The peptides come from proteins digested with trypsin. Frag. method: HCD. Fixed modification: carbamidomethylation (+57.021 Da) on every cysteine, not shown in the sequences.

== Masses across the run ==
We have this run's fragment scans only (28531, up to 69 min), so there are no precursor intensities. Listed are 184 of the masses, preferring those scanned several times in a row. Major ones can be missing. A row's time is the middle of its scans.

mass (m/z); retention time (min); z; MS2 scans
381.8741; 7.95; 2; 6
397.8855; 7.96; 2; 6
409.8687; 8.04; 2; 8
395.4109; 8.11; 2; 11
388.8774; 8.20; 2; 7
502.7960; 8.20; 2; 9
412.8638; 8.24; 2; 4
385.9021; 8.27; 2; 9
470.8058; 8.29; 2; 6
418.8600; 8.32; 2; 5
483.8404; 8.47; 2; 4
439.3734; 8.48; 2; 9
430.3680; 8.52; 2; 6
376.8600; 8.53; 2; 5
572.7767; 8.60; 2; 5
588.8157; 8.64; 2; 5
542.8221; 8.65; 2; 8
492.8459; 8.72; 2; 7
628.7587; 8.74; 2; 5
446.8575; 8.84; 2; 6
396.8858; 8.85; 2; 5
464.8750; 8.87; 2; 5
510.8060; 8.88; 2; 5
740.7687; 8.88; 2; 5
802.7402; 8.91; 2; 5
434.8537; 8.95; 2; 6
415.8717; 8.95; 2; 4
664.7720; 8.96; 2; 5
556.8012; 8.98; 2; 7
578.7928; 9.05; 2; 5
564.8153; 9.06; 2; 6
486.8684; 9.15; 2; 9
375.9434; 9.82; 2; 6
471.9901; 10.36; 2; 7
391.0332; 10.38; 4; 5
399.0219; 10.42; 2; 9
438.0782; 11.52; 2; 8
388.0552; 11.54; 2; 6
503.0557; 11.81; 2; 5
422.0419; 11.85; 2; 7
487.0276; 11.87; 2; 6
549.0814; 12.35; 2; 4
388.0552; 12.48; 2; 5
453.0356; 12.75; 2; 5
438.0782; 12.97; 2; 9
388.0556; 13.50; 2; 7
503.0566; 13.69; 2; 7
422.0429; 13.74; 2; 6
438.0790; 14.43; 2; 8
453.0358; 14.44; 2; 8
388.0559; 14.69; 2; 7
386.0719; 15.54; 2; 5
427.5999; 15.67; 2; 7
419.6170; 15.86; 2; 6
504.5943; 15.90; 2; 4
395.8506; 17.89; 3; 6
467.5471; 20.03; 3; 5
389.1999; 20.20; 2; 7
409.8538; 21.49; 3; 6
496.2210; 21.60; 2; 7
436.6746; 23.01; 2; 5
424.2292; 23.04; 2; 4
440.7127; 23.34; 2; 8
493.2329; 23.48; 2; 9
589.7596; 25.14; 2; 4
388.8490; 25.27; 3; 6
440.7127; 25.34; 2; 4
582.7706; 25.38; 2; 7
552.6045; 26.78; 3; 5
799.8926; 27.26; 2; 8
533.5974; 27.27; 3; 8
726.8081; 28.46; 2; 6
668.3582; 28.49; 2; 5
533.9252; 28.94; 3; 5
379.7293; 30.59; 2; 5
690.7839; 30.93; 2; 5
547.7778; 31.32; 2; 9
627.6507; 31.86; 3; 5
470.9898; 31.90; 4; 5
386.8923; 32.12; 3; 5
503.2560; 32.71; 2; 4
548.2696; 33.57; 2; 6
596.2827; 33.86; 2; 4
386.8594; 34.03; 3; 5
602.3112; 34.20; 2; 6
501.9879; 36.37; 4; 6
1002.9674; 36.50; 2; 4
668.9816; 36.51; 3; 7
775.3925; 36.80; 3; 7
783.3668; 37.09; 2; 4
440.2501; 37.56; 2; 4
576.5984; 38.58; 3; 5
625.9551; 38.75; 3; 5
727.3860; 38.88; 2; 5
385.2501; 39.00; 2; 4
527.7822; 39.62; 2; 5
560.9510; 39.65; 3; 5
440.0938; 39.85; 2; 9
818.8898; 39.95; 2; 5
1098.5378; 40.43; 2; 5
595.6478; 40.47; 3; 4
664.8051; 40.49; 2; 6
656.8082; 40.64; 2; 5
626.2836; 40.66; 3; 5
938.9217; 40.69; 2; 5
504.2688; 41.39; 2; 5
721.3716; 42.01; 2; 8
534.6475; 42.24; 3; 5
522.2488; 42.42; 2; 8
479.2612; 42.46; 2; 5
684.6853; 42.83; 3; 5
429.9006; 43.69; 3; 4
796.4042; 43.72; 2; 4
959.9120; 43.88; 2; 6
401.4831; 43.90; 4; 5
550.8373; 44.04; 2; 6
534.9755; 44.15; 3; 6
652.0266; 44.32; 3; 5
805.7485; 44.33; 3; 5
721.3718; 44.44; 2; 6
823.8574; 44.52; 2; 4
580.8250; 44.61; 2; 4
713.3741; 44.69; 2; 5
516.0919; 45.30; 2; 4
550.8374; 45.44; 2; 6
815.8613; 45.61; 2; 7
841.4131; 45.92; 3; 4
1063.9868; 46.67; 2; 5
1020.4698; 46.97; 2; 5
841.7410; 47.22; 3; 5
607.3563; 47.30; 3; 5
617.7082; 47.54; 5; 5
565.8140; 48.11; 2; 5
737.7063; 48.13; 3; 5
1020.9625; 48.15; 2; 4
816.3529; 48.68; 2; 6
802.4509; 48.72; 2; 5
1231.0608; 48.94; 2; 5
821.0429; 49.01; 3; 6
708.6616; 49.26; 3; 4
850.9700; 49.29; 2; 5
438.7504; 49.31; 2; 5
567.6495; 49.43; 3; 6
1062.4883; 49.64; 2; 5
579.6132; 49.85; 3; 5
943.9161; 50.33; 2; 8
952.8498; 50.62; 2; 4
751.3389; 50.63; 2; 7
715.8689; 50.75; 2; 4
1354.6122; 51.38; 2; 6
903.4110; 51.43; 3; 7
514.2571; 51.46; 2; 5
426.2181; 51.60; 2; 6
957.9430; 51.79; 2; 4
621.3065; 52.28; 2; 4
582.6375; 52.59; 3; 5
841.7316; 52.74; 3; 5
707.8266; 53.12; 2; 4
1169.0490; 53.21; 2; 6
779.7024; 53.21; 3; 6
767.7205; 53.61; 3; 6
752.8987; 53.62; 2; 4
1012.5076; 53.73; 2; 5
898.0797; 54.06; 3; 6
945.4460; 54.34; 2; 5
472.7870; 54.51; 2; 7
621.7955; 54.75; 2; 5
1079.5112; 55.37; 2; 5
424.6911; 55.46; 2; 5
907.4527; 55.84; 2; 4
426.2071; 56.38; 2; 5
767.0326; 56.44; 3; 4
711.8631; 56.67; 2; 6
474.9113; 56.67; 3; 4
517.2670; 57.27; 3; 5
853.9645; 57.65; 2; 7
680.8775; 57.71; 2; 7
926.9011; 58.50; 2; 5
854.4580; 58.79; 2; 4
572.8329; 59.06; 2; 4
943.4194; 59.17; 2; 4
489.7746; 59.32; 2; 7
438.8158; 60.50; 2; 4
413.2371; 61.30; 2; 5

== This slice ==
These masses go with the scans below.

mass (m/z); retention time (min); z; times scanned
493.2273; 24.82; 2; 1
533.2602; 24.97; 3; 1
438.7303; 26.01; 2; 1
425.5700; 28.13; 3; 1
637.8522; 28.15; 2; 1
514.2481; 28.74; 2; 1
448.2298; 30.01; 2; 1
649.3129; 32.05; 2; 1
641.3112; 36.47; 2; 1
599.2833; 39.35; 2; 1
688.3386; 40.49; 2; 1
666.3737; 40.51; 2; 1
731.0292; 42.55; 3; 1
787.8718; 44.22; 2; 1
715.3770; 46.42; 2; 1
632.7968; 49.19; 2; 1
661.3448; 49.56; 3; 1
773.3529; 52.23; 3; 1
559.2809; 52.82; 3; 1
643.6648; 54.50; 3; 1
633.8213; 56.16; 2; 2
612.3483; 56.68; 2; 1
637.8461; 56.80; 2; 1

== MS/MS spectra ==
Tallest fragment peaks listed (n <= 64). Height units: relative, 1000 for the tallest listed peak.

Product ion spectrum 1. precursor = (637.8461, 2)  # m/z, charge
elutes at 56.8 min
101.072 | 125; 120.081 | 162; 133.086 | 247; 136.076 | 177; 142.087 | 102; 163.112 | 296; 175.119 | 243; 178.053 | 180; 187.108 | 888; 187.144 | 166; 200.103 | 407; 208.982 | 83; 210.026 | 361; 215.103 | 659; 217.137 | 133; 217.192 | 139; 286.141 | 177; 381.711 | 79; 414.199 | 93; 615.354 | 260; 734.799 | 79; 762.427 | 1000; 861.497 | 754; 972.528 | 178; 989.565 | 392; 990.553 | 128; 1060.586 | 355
Matches: {"DVAQVFNNVLR": "99%"}
Annotated peaks: imm(Q) (101.072) | imm(F) (120.081) | y1 (175.119) | a2 (187.108) | internal AQ (200.103) | b2 (215.103) | b3 (286.141) | y6++ (381.711) | b4 (414.199) | y5 (615.354) | y6 (762.427) | y7 (861.497) | y8-NH3 (972.528) | y8 (989.565) | y9 (1060.586)

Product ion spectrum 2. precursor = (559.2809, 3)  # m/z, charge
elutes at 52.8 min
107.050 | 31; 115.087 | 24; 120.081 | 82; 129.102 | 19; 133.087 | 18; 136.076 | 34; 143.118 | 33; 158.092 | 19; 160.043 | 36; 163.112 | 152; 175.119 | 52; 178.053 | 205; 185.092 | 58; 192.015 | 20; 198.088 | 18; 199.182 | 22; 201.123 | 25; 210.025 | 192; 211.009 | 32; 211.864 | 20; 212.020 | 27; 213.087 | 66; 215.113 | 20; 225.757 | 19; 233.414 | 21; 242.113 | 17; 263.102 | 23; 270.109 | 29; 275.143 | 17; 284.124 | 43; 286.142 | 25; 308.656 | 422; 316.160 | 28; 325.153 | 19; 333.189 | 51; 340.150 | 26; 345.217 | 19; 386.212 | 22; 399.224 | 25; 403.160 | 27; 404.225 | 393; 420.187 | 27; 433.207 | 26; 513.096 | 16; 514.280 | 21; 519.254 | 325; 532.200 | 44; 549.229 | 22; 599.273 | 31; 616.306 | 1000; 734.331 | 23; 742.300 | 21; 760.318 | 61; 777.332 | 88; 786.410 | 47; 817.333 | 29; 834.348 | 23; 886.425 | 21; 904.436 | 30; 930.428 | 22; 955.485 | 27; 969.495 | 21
Matches: {"FDR[Deamidated]EIDIGIPDATGR": "90%"}
Annotated peaks: imm(F) (120.081) | y1-NH3 (158.092) | y1 (175.119) | internal PD-CO (185.092) | internal PD (213.087) | y2-NH3 (215.113) | b2 (263.102) | internal PDA (284.124) | internal DIG (286.142) | y6++ (308.656) | y3-NH3 (316.160) | y3 (333.189) | y4-H2O (386.212) | internal IDIG (399.224) | b3-NH3 (403.160) | y4 (404.225) | b3 (420.187) | y5 (519.254) | b4-NH3 (532.200) | b4 (549.229) | y6-NH3 (599.273) | y6 (616.306) | b6-NH3 (760.318) | y8 (786.410) | b8-NH3 (930.428)

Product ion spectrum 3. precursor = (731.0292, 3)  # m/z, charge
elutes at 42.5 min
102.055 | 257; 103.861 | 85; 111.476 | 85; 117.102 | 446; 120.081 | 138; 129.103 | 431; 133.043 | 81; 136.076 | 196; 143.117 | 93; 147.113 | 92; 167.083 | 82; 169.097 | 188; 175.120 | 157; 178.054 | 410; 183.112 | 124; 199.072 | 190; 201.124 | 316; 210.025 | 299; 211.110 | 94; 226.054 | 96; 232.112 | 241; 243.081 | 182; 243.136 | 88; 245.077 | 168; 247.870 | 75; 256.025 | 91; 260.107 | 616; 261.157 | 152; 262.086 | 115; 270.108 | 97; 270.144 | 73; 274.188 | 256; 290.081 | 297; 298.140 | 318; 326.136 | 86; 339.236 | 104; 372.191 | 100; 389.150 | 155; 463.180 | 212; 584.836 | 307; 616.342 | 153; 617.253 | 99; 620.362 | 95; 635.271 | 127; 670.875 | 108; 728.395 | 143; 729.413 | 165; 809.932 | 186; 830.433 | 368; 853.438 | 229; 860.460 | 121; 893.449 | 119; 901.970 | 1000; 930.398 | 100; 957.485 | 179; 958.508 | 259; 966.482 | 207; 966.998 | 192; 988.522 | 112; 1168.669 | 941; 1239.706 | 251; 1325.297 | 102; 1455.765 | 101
Matches: {"VCEPSYDTAPLKAENIEVR": "99%"}
Annotated peaks: imm(E) (102.055) | imm(C(cam)) (133.043) | imm(Y) (136.076) | internal AP (169.097) | y1 (175.120) | a2 (232.112) | internal IE (243.136) | b2 (260.107) | internal CE-CO (262.086) | internal TAP (270.144) | y2 (274.188) | internal CE (290.081) | internal PLK (339.236) | b3 (389.150) | internal PSYD (463.180) | y10++ (584.836) | y11++ (620.362) | internal PSYDTA (635.271) | y12++ (670.875) | y13++ (728.395) | y14++ (809.932) | y7 (830.433) | y15++ (853.438) | y16-NH3++ (893.449) | y16++ (901.970) | y17-H2O++ (957.485) | y17++ (966.482) | y10 (1168.669) | y11 (1239.706) | y13 (1455.765)

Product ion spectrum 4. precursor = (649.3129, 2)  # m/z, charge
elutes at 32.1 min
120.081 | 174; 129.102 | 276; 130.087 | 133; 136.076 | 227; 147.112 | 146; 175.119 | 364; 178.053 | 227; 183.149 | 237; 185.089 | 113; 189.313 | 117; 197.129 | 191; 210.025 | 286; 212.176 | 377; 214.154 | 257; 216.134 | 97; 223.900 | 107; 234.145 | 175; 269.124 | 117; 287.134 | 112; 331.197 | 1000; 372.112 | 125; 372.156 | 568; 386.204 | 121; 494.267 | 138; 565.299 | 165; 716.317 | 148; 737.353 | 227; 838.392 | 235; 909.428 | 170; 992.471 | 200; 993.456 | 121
Matches: {"QLM[Oxidation]ATGDAYPSK": "90%"}
Annotated peaks: y1-H2O (129.102) | y1-NH3 (130.087) | imm(Y) (136.076) | y1 (147.112) | a2 (214.154) | y2-H2O (216.134) | y2 (234.145) | y3 (331.197) | b3-NH3 (372.156) | y4 (494.267) | y5 (565.299) | y7 (737.353) | y8 (838.392) | y9 (909.428) | y10-CH4SO (992.471)

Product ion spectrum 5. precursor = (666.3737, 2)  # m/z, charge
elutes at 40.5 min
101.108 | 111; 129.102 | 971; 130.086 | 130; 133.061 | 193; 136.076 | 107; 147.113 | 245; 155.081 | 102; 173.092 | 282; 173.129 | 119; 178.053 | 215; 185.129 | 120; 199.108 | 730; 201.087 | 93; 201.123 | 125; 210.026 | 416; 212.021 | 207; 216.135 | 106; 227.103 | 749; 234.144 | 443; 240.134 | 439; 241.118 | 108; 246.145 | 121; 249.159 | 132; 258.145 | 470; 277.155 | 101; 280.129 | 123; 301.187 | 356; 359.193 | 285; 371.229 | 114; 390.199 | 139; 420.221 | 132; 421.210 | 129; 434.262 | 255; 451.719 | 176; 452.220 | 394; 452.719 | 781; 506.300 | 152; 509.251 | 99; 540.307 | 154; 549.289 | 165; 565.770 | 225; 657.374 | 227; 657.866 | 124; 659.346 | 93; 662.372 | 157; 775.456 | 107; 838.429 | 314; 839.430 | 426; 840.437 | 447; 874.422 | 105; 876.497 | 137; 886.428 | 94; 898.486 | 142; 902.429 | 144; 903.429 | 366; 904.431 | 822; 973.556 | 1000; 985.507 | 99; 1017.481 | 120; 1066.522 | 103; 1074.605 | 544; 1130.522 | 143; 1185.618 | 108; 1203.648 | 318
Matches: {"KETPTLLDSISK": "99%"}
Annotated peaks: a1 (101.108) | y1-H2O (129.102) | y1-NH3 (130.086) | y1 (147.113) | y2-H2O (216.135) | y2 (234.144) | b2-H2O (240.134) | b2-NH3 (241.118) | b2 (258.145) | b3 (359.193) | y4 (434.262) | y5 (549.289) | p-H2O++ (657.374) | p-NH3++ (657.866) | y6 (662.372) | y7 (775.456) | y8 (876.497) | b8 (898.486) | y9 (973.556) | y10 (1074.605) | y11 (1203.648)

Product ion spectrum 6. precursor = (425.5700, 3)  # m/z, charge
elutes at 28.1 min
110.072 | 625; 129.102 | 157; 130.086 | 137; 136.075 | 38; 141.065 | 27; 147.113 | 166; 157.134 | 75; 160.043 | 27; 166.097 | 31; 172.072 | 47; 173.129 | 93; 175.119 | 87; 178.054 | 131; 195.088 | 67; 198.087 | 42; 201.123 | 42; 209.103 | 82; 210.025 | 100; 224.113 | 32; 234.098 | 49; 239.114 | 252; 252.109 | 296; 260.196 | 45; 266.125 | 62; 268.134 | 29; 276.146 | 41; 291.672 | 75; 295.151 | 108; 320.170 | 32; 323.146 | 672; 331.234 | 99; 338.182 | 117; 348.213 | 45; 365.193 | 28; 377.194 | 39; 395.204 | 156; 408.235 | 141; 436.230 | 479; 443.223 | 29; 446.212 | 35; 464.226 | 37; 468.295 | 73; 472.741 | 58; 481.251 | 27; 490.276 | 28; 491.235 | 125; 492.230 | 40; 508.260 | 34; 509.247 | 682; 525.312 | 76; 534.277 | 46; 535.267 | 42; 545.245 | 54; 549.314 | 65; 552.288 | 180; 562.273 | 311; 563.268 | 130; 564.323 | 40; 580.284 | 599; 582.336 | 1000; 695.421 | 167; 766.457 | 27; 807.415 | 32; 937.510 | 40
Matches: {"HTVGNALGGHAIK": "99%"}
Annotated peaks: imm(H) (110.072) | y1-H2O (129.102) | y1-NH3 (130.086) | y1 (147.113) | internal GN (172.072) | internal TV-CO (173.129) | internal GH (195.088) | internal TV (201.123) | internal HA (209.103) | b2 (239.114) | internal GGH (252.109) | y2 (260.196) | internal GHA (266.125) | y6++ (291.672) | b3-H2O (320.170) | internal GGHA (323.146) | y3 (331.234) | b3 (338.182) | y7++ (348.213) | internal LGGH (365.193) | b4-H2O (377.194) | b4 (395.204) | b10-NH3++ (464.226) | y4 (468.295) | b10++ (472.741) | a5 (481.251) | b5-H2O (491.235) | b11++ (508.260) | b5 (509.247) | y5 (525.312) | a6 (552.288) | b6-H2O (562.273) | b6 (580.284) | y6 (582.336) | y7 (695.421) | y8 (766.457) | b9 (807.415)

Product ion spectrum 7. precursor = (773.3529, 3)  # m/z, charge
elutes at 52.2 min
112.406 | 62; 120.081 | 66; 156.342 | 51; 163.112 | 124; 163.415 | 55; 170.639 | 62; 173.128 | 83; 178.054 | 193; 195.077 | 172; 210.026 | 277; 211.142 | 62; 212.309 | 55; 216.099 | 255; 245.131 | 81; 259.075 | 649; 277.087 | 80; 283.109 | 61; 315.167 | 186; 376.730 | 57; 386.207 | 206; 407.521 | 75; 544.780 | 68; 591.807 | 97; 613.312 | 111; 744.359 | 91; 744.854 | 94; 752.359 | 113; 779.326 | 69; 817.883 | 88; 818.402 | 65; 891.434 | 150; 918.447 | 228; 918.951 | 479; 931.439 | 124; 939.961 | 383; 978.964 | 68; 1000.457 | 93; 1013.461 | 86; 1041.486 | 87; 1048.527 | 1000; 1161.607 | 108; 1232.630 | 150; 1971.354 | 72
Matches: no confident match

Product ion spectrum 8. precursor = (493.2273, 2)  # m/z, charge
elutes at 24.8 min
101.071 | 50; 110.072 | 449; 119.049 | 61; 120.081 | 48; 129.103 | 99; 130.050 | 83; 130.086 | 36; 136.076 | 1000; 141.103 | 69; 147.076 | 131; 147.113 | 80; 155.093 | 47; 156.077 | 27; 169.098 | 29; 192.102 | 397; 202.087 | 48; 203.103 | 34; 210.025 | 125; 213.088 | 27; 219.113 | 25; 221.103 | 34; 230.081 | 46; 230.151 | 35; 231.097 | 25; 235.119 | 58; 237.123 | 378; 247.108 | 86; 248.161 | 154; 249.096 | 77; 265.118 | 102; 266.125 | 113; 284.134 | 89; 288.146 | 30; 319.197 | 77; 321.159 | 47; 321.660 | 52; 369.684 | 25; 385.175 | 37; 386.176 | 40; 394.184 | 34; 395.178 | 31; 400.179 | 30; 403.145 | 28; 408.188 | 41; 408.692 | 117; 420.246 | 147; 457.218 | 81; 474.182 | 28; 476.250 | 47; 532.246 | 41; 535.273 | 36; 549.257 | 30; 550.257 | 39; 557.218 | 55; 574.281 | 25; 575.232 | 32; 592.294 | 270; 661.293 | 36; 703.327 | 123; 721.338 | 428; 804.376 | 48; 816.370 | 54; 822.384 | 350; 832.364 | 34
Matches: {"YTEGDTATK": "99%"}
Annotated peaks: y1-H2O (129.103) | y1-NH3 (130.086) | imm(Y) (136.076) | y1 (147.113) | internal TE-CO (203.103) | internal TE-H2O (213.088) | y2-H2O (230.151) | internal TE (231.097) | a2 (237.123) | b2-H2O (247.108) | y2 (248.161) | b2 (265.118) | y3 (319.197) | internal TEGD (403.145) | y4 (420.246) | y5 (535.273) | y6-H2O (574.281) | y6 (592.294) | y7-H2O (703.327) | y7 (721.338) | y8-H2O (804.376) | y8 (822.384)

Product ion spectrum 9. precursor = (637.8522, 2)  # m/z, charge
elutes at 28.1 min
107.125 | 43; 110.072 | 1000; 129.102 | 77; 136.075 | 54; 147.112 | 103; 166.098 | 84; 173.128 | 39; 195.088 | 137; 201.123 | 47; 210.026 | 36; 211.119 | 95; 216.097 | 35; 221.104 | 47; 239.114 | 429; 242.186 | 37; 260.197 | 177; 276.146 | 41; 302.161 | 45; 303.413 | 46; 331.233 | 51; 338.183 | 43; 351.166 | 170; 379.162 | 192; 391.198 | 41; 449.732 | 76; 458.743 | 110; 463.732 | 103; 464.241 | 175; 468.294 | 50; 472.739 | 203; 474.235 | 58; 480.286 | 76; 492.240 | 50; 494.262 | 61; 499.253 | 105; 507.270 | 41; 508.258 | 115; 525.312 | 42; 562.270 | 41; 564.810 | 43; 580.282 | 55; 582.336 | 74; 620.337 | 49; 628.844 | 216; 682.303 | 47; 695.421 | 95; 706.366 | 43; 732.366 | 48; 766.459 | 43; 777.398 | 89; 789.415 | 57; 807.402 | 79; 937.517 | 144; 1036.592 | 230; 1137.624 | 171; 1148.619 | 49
Same neutral mass as scan 6, at another charge and at about the same time. Shared peaks include scan 6's y1, y2, y3, y4, y5, y6, y7 and y8.
Matches: {"HTVGNALGGHAIK": "99%"}
Annotated peaks: imm(H) (110.072) | y1-H2O (129.102) | y1 (147.112) | internal TV-CO (173.128) | internal GH (195.088) | internal TV (201.123) | a2 (211.119) | b2-H2O (221.104) | b2 (239.114) | y2-H2O (242.186) | y2 (260.197) | y3 (331.233) | b3 (338.183) | b10-H2O++ (463.732) | y4 (468.294) | b10++ (472.739) | b11-H2O++ (499.253) | b11++ (508.258) | y5 (525.312) | b6-H2O (562.270) | b6 (580.282) | y6 (582.336) | p-H2O++ (628.844) | y7 (695.421) | y8 (766.459) | b9 (807.402) | y10 (937.517) | y11 (1036.592) | y12 (1137.624)

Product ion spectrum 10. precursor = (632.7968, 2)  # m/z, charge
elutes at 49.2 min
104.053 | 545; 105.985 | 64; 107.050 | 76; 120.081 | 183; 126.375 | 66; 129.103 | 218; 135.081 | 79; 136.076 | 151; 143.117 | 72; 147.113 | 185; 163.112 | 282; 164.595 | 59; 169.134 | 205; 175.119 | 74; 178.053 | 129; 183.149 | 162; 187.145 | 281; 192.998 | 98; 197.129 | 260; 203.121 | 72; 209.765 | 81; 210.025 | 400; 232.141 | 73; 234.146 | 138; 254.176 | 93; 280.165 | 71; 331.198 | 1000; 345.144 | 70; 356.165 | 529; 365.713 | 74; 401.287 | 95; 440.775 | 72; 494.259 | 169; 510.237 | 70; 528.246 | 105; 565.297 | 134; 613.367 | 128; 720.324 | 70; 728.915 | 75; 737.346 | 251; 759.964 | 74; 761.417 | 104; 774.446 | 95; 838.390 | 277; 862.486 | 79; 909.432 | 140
Relative to scan 4, the neutral mass is about 33.03 Da lighter. The peaks in common include scan 4's y1, y2, y3, y4, y5, y7, y8 and y9.
Matches: {"[Gln->pyro-Glu]-QLMATGDAYPSK": "99%"}
Annotated peaks: imm(M) (104.053) | y1-H2O (129.103) | imm(Y) (136.076) | y1 (147.113) | a2 (197.129) | y2 (234.146) | y3 (331.198) | b3 (356.165) | y4 (494.259) | b5-H2O (510.237) | b5 (528.246) | y5 (565.297) | y7-NH3 (720.324) | y7 (737.346) | y8 (838.390) | y9 (909.432)

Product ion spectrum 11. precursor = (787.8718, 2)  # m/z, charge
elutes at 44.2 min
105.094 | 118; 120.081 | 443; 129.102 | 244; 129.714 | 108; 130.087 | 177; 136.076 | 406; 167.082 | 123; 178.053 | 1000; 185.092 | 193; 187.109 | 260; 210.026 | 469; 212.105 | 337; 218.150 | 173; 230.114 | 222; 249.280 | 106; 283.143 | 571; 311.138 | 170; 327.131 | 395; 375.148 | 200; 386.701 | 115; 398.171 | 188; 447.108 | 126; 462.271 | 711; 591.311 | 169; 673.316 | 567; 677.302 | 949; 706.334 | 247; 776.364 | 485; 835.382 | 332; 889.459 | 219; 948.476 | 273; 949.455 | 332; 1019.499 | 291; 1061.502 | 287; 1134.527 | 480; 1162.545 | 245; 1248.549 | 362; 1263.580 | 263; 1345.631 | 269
Matches: {"GATPNDALEDEPFAK": "99%"}
Annotated peaks: imm(F) (120.081) | y1-H2O (129.102) | y1-NH3 (130.087) | b3-H2O (212.105) | y2 (218.150) | b3 (230.114) | internal PND (327.131) | y4 (462.271) | y5 (591.311) | y12++ (673.316) | y6 (706.334) | y7 (835.382) | y8 (948.476) | y9 (1019.499) | y10 (1134.527) | y12 (1345.631)

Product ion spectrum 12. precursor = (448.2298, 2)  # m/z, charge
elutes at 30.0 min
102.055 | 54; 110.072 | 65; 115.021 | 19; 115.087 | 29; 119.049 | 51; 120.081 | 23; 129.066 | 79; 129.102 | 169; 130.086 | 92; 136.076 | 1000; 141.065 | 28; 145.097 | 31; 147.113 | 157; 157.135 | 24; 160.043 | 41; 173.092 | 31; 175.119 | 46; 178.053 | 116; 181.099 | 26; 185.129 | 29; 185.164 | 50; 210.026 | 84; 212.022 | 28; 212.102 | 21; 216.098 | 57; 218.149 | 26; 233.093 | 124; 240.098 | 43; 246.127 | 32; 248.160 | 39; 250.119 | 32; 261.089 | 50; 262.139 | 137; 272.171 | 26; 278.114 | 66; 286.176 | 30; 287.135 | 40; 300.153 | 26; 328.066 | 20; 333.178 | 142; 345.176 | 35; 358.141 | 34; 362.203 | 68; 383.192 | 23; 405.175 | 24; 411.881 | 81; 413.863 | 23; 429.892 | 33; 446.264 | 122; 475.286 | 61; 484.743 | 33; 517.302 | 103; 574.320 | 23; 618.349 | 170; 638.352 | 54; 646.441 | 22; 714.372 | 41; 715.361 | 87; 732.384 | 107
Matches: {"YNTALADK": "99%"}
Annotated peaks: y1-H2O (129.102) | y1-NH3 (130.086) | imm(Y) (136.076) | internal TA-CO (145.097) | y1 (147.113) | internal AL-CO (157.135) | internal TA (173.092) | internal AL (185.129) | internal NT (216.098) | a2 (250.119) | b2-NH3 (261.089) | y2 (262.139) | b2 (278.114) | internal TAL (286.176) | internal NTA (287.135) | y3 (333.178) | y4 (446.264) | y5 (517.302) | y6 (618.349) | y7-H2O (714.372) | y7-NH3 (715.361) | y7 (732.384)

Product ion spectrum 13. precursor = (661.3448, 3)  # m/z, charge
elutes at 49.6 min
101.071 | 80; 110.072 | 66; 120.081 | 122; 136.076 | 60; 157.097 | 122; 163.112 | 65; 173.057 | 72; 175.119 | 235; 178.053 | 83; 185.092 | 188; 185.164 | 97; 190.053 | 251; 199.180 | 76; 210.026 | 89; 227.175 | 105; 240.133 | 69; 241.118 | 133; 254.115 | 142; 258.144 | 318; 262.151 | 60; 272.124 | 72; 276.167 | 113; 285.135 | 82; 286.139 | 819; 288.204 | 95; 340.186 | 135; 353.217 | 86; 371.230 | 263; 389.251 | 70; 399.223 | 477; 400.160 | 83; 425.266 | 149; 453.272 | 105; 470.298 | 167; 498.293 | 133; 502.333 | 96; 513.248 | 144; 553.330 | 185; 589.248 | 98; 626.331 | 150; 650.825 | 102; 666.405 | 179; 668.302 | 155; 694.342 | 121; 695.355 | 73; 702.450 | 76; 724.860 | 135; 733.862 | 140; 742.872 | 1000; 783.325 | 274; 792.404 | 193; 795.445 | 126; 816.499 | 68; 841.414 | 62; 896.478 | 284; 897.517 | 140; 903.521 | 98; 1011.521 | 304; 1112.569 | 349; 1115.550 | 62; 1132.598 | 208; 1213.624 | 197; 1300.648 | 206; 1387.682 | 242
Matches: {"N[Deamidated]GLLVPSSTTDTELQHIR": "95%"}
Annotated peaks: imm(Q) (101.071) | imm(H) (110.072) | internal PS-CO (157.097) | b2 (173.057) | y1 (175.119) | internal PS (185.092) | internal LL-CO (199.180) | internal LL (227.175) | internal PSS-H2O (254.115) | a3 (258.144) | internal PSS (272.124) | b3 (286.139) | y2 (288.204) | a4 (371.230) | b4 (399.223) | y3 (425.266) | a5 (470.298) | b5 (498.293) | internal PSSTTD (589.248) | y11++ (650.825) | y5 (666.405) | y12++ (694.342) | y13-H2O++ (733.862) | y13++ (742.872) | y14++ (792.404) | y6 (795.445) | y8 (1011.521) | y9 (1112.569) | y10 (1213.624) | y11 (1300.648) | y12 (1387.682)

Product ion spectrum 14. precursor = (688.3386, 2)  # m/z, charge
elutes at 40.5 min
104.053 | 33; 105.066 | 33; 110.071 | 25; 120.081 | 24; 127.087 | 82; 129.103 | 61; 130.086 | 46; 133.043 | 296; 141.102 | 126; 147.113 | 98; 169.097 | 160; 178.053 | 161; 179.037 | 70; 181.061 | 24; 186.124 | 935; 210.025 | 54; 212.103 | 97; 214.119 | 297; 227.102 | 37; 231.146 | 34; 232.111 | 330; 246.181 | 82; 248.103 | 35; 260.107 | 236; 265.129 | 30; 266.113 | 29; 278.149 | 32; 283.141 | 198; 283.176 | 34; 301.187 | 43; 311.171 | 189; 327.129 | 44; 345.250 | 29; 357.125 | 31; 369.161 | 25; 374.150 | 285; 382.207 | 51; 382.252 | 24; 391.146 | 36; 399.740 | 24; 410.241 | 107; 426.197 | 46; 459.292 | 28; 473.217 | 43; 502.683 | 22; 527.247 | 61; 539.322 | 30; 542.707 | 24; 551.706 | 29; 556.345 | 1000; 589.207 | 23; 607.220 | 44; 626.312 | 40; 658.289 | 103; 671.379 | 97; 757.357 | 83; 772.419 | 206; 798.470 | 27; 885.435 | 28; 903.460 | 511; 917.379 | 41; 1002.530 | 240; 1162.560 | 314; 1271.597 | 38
Matches: {"NVCVMTDPNVVK": "99%"}
Annotated peaks: imm(M) (104.053) | y1-H2O (129.103) | y1-NH3 (130.086) | imm(C(cam)) (133.043) | y1 (147.113) | a2 (186.124) | internal PN (212.103) | b2 (214.119) | internal VC-CO (232.111) | y2 (246.181) | internal VC (260.107) | internal PNV (311.171) | internal DPN (327.129) | y3 (345.250) | b3-NH3 (357.125) | b3 (374.150) | internal CVM (391.146) | internal PNVV (410.241) | internal DPNV (426.197) | y4 (459.292) | b4 (473.217) | y5-NH3 (539.322) | y5 (556.345) | y6 (671.379) | y7 (772.419) | y8 (903.460) | b8 (917.379) | y9 (1002.530) | y10 (1162.560)

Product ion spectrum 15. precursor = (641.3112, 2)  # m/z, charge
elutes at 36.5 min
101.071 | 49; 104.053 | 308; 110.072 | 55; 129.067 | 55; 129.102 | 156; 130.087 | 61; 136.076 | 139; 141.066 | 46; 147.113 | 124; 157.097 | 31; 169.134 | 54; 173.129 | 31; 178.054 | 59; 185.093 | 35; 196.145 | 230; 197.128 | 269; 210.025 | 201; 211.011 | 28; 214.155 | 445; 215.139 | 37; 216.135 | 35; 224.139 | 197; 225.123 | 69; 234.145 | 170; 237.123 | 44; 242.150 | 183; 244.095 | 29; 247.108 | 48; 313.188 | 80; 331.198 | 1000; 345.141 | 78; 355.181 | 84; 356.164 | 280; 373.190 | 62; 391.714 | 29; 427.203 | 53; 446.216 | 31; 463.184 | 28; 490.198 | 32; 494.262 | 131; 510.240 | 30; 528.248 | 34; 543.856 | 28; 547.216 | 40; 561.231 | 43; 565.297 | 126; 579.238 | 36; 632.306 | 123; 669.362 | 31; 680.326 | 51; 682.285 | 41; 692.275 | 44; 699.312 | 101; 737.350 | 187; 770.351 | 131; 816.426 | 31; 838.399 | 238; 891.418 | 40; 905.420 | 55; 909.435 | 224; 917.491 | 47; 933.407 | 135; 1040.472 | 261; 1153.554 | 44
Compared with scan 4, this peptide measures about 16.00 Da lighter. The peaks in common include scan 4's y1, y2, y3, y4, y5, y7, y8 and y9.
Matches: {"QLMATGDAYPSK": "99%"}
Annotated peaks: a1 (101.071) | imm(M) (104.053) | y1-H2O (129.102) | y1-NH3 (130.087) | imm(Y) (136.076) | y1 (147.113) | internal PS-CO (157.097) | internal PS (185.093) | a2 (214.155) | y2-H2O (216.135) | b2-H2O (224.139) | b2-NH3 (225.123) | y2 (234.145) | b2 (242.150) | internal GDA (244.095) | y3-H2O (313.188) | y3 (331.198) | internal ATGD (345.141) | b3-H2O (355.181) | b3-NH3 (356.164) | b3 (373.190) | b4-NH3 (427.203) | y9-H2O++ (446.216) | y4 (494.262) | b5-NH3 (528.248) | y5 (565.297) | p-H2O++ (632.306) | y6 (680.326) | b7-H2O (699.312) | y7 (737.350) | b8-H2O (770.351) | y8 (838.399) | y9-H2O (891.418) | y9 (909.435) | b9-H2O (933.407) | y10 (1040.472) | y11 (1153.554)

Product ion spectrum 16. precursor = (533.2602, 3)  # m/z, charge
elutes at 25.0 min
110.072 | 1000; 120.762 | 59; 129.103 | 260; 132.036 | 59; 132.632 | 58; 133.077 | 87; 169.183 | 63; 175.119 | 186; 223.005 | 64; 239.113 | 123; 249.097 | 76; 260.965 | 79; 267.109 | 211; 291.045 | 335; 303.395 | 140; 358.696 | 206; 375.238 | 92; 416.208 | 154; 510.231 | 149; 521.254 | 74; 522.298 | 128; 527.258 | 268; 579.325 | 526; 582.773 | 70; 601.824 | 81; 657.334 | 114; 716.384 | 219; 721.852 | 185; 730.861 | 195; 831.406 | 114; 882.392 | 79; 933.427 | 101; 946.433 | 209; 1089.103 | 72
Matches: {"HEEKKDDHGFISR": "99%"}
Annotated peaks: imm(H) (110.072) | y1 (175.119) | a2 (239.113) | b2-H2O (249.097) | b2 (267.109) | y6++ (358.696) | y3 (375.238) | y7++ (416.208) | b8++ (510.231) | y4 (522.298) | p-H2O+++ (527.258) | y5 (579.325) | y10++ (601.824) | y11-H2O++ (657.334) | y6 (716.384) | y12-H2O++ (721.852) | y12++ (730.861) | y7 (831.406) | b7 (882.392) | y8 (946.433)

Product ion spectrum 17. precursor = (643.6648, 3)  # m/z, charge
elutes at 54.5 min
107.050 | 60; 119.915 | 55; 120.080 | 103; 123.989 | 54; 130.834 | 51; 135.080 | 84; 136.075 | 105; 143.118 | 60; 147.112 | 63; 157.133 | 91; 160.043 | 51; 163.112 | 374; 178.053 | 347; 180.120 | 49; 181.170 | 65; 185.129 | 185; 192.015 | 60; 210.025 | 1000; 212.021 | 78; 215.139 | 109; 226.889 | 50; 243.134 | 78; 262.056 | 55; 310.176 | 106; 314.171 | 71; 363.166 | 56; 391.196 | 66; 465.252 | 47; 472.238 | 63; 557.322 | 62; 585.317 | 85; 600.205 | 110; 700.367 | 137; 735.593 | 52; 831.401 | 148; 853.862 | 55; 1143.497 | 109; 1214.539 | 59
Matches: {"IAELTGIAGDRMYN[Deamidated]LYK": "60%", "IAELTGIAGDRMYNLYK selected as M+1": "10%", "something unlisted": "30%"}
A deamidated peptide is hard to tell from a heavier isotope of the unmodified one.
Annotated peaks (first sequence): imm(Y) (136.075) | y1 (147.112) | a2 (157.133) | b2 (185.129) | y2 (310.176) | b3 (314.171) | b6 (585.317) | y9-NH3 (1143.497) | y10-NH3 (1214.539)

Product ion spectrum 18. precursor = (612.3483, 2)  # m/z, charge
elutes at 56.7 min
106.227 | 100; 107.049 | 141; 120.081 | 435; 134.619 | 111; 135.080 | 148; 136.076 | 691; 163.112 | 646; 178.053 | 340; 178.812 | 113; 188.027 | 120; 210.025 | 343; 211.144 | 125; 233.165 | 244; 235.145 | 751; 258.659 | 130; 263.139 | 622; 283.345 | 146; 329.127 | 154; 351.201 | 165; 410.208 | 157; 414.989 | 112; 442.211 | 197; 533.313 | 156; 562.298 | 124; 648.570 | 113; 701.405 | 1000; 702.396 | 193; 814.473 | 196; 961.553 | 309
Matches: {"VYFIPACILK": "30%", "VYFIPACIIK": "30%", "something unlisted": "40%"}
The sequence fits with Ile and with Leu.
Annotated peaks (first sequence): imm(F) (120.081) | imm(Y) (136.076) | internal IP (211.144) | a2 (235.145) | b2 (263.139) | internal PAC (329.127) | y6++ (351.201) | b3 (410.208) | internal IPAC (442.211) | y4 (533.313) | y6 (701.405) | y8 (961.553)

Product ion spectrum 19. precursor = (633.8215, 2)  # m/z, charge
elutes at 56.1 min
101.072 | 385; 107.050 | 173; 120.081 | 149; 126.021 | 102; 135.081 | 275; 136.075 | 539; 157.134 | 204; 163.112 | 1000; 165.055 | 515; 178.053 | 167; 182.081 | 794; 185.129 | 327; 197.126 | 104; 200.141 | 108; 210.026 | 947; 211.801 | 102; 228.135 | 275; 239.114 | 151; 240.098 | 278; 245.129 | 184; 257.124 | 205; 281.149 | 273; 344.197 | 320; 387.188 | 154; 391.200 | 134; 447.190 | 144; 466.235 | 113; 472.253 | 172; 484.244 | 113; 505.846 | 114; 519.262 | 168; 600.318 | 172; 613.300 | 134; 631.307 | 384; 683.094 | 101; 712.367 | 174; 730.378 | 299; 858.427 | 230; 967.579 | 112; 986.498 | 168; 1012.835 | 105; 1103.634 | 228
Matches: {"LADSPFVQQVY": "99%"}
Annotated peaks: imm(Q) (101.072) | imm(F) (120.081) | imm(Y) (136.075) | a2 (157.134) | y1 (182.081) | b2 (185.129) | y2 (281.149) | internal PFV (344.197) | b4 (387.188) | y3-H2O (391.200) | internal DSPF (447.190) | b5-H2O (466.235) | internal PFVQ (472.253) | b5 (484.244) | internal PFVQQ (600.318) | b6-H2O (613.300) | b6 (631.307) | b7-H2O (712.367) | b7 (730.378) | b8 (858.427) | b9 (986.498)

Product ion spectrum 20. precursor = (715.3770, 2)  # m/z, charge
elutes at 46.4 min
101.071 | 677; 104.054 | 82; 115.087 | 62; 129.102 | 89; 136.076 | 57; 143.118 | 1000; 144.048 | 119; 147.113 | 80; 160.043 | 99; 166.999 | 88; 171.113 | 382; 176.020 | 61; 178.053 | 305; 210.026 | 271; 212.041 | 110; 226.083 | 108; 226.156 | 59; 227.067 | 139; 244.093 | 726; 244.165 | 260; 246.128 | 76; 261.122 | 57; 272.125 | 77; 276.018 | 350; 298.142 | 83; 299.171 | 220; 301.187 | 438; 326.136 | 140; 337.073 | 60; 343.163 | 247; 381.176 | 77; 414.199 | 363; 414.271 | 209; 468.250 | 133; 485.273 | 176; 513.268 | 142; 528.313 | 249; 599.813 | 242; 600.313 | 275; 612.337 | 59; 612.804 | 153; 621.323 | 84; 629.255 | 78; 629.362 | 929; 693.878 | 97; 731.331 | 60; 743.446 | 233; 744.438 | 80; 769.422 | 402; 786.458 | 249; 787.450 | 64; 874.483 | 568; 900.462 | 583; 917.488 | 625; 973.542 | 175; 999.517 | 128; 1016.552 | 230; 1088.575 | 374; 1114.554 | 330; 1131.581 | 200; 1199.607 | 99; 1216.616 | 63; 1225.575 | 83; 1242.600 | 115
Matches: {"GIQDVMR[Deamidated]TNLGPK": "90%"}
Annotated peaks: imm(Q) (101.071) | imm(M) (104.054) | y1-H2O (129.102) | a2 (143.118) | y1 (147.113) | b2 (171.113) | y2-H2O (226.156) | internal QD (244.093) | y2 (244.165) | b3 (299.171) | y3 (301.187) | internal QDV (343.163) | b4 (414.199) | y4 (414.271) | a5 (485.273) | b5 (513.268) | y5 (528.313) | y6-NH3 (612.337) | y11-H2O++ (621.323) | y6 (629.362) | y7-NH3 (769.422) | y8-NH3 (900.462) | y8 (917.488) | y9-NH3 (999.517) | y9 (1016.552) | y10-NH3 (1114.554) | y10 (1131.581)

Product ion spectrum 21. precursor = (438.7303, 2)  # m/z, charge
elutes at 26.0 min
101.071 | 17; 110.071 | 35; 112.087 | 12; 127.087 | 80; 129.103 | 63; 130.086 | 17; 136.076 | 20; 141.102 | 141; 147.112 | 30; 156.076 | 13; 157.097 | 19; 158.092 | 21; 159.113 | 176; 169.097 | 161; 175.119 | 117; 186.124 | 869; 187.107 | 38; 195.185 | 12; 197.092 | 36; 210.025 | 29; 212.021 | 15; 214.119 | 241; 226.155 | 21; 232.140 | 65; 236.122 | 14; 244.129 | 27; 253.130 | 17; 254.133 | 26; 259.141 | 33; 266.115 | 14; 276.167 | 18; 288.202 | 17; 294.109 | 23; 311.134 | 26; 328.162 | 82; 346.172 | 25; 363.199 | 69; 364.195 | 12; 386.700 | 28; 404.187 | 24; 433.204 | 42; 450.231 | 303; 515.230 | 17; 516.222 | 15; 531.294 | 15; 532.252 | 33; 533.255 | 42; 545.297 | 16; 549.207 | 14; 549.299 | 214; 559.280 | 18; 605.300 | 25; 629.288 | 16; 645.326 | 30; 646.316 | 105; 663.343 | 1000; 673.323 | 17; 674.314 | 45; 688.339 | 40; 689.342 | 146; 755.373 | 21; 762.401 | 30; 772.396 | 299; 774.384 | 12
Matches: {"NVNVSSTR": "99%"}
Annotated peaks: imm(R-NH3) (112.087) | y1-NH3 (158.092) | internal VS-CO (159.113) | internal VS-H2O (169.097) | y1 (175.119) | a2 (186.124) | internal VS (187.107) | b2-NH3 (197.092) | b2 (214.119) | y2-NH3 (259.141) | y2 (276.167) | b3-NH3 (311.134) | b3 (328.162) | y3-NH3 (346.172) | y3 (363.199) | y4-NH3 (433.204) | y4 (450.231) | y5-H2O (531.294) | y5 (549.299) | y6-H2O (645.326) | y6-NH3 (646.316) | y6 (663.343)

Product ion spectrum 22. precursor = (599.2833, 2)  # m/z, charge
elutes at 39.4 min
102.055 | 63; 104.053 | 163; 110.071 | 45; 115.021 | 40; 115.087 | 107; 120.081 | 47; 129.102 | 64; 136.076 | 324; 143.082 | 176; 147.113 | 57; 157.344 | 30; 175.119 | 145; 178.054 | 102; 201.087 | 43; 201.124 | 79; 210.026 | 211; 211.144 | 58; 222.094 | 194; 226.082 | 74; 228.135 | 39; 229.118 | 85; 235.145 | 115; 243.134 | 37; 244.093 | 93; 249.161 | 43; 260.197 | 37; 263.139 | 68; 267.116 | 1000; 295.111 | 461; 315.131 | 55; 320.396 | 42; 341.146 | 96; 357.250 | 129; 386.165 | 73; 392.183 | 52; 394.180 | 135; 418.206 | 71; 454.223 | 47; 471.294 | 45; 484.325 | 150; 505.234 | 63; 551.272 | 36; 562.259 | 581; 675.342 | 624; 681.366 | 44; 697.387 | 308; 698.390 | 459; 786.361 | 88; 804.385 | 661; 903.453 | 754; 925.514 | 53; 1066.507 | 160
Matches: {"MYVELGSNER": "99%"}
Annotated peaks: imm(E) (102.055) | imm(M) (104.053) | imm(Y) (136.076) | y1 (175.119) | internal VE-CO (201.124) | internal NE-H2O (226.082) | internal VE (229.118) | internal YV-CO (235.145) | internal EL (243.134) | internal NE (244.093) | internal YV (263.139) | a2 (267.116) | b2 (295.111) | internal YVE (392.183) | b3 (394.180) | y3 (418.206) | y4 (505.234) | y5 (562.259) | y6 (675.342) | y7 (804.385) | y8 (903.453)

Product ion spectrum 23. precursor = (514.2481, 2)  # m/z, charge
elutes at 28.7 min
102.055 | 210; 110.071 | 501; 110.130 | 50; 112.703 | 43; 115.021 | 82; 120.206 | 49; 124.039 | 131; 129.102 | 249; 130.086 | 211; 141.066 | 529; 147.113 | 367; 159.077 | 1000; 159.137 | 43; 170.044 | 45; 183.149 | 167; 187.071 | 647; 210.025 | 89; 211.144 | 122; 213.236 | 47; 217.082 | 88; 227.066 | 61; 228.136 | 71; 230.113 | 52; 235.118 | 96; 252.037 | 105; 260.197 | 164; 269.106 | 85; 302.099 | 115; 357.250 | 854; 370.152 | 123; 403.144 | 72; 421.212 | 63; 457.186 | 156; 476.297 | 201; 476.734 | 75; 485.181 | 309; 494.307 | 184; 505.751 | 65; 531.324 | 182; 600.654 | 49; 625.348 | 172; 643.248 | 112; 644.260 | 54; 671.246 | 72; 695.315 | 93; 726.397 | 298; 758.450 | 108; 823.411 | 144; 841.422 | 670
Matches: {"GEDTMHPLK": "99%"}
Annotated peaks: imm(E) (102.055) | imm(H) (110.071) | y1-H2O (129.102) | y1-NH3 (130.086) | y1 (147.113) | a2 (159.077) | internal PL-CO (183.149) | b2 (187.071) | internal PL (211.144) | internal DT (217.082) | internal HP (235.118) | y2 (260.197) | internal MH (269.106) | b3 (302.099) | y3 (357.250) | internal TMH (370.152) | b4 (403.144) | y7++ (421.212) | y4-H2O (476.297) | y8-H2O++ (476.734) | internal DTMH (485.181) | y4 (494.307) | y5 (625.348) | a6 (643.248) | b6 (671.246) | y6 (726.397) | y7-H2O (823.411) | y7 (841.422)

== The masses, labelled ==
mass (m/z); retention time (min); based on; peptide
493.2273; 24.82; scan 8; YTEGDTATK
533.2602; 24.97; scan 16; HEEKKDDHGFISR
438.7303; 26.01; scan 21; NVNVSSTR
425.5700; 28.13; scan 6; HTVGNALGGHAIK
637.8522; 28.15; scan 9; HTVGNALGGHAIK
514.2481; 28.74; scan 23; GEDTMHPLK
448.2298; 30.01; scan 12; YNTALADK
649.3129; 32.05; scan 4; QLM[Oxidation]ATGDAYPSK
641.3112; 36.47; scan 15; QLMATGDAYPSK
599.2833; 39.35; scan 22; MYVELGSNER
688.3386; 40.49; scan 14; NVCVMTDPNVVK
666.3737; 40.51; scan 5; KETPTLLDSISK
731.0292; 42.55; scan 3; VCEPSYDTAPLKAENIEVR
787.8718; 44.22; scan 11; GATPNDALEDEPFAK
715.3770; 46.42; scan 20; GIQDVMR[Deamidated]TNLGPK
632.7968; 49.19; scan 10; [Gln->pyro-Glu]-QLMATGDAYPSK
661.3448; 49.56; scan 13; N[Deamidated]GLLVPSSTTDTELQHIR
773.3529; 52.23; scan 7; unlabelled
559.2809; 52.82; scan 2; FDR[Deamidated]EIDIGIPDATGR
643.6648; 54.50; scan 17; IAELTGIAGDRMYN[Deamidated]LYK (uncertain)
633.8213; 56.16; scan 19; LADSPFVQQVY
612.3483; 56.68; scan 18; VYFIPACILK (only a guess)
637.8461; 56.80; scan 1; DVAQVFNNVLR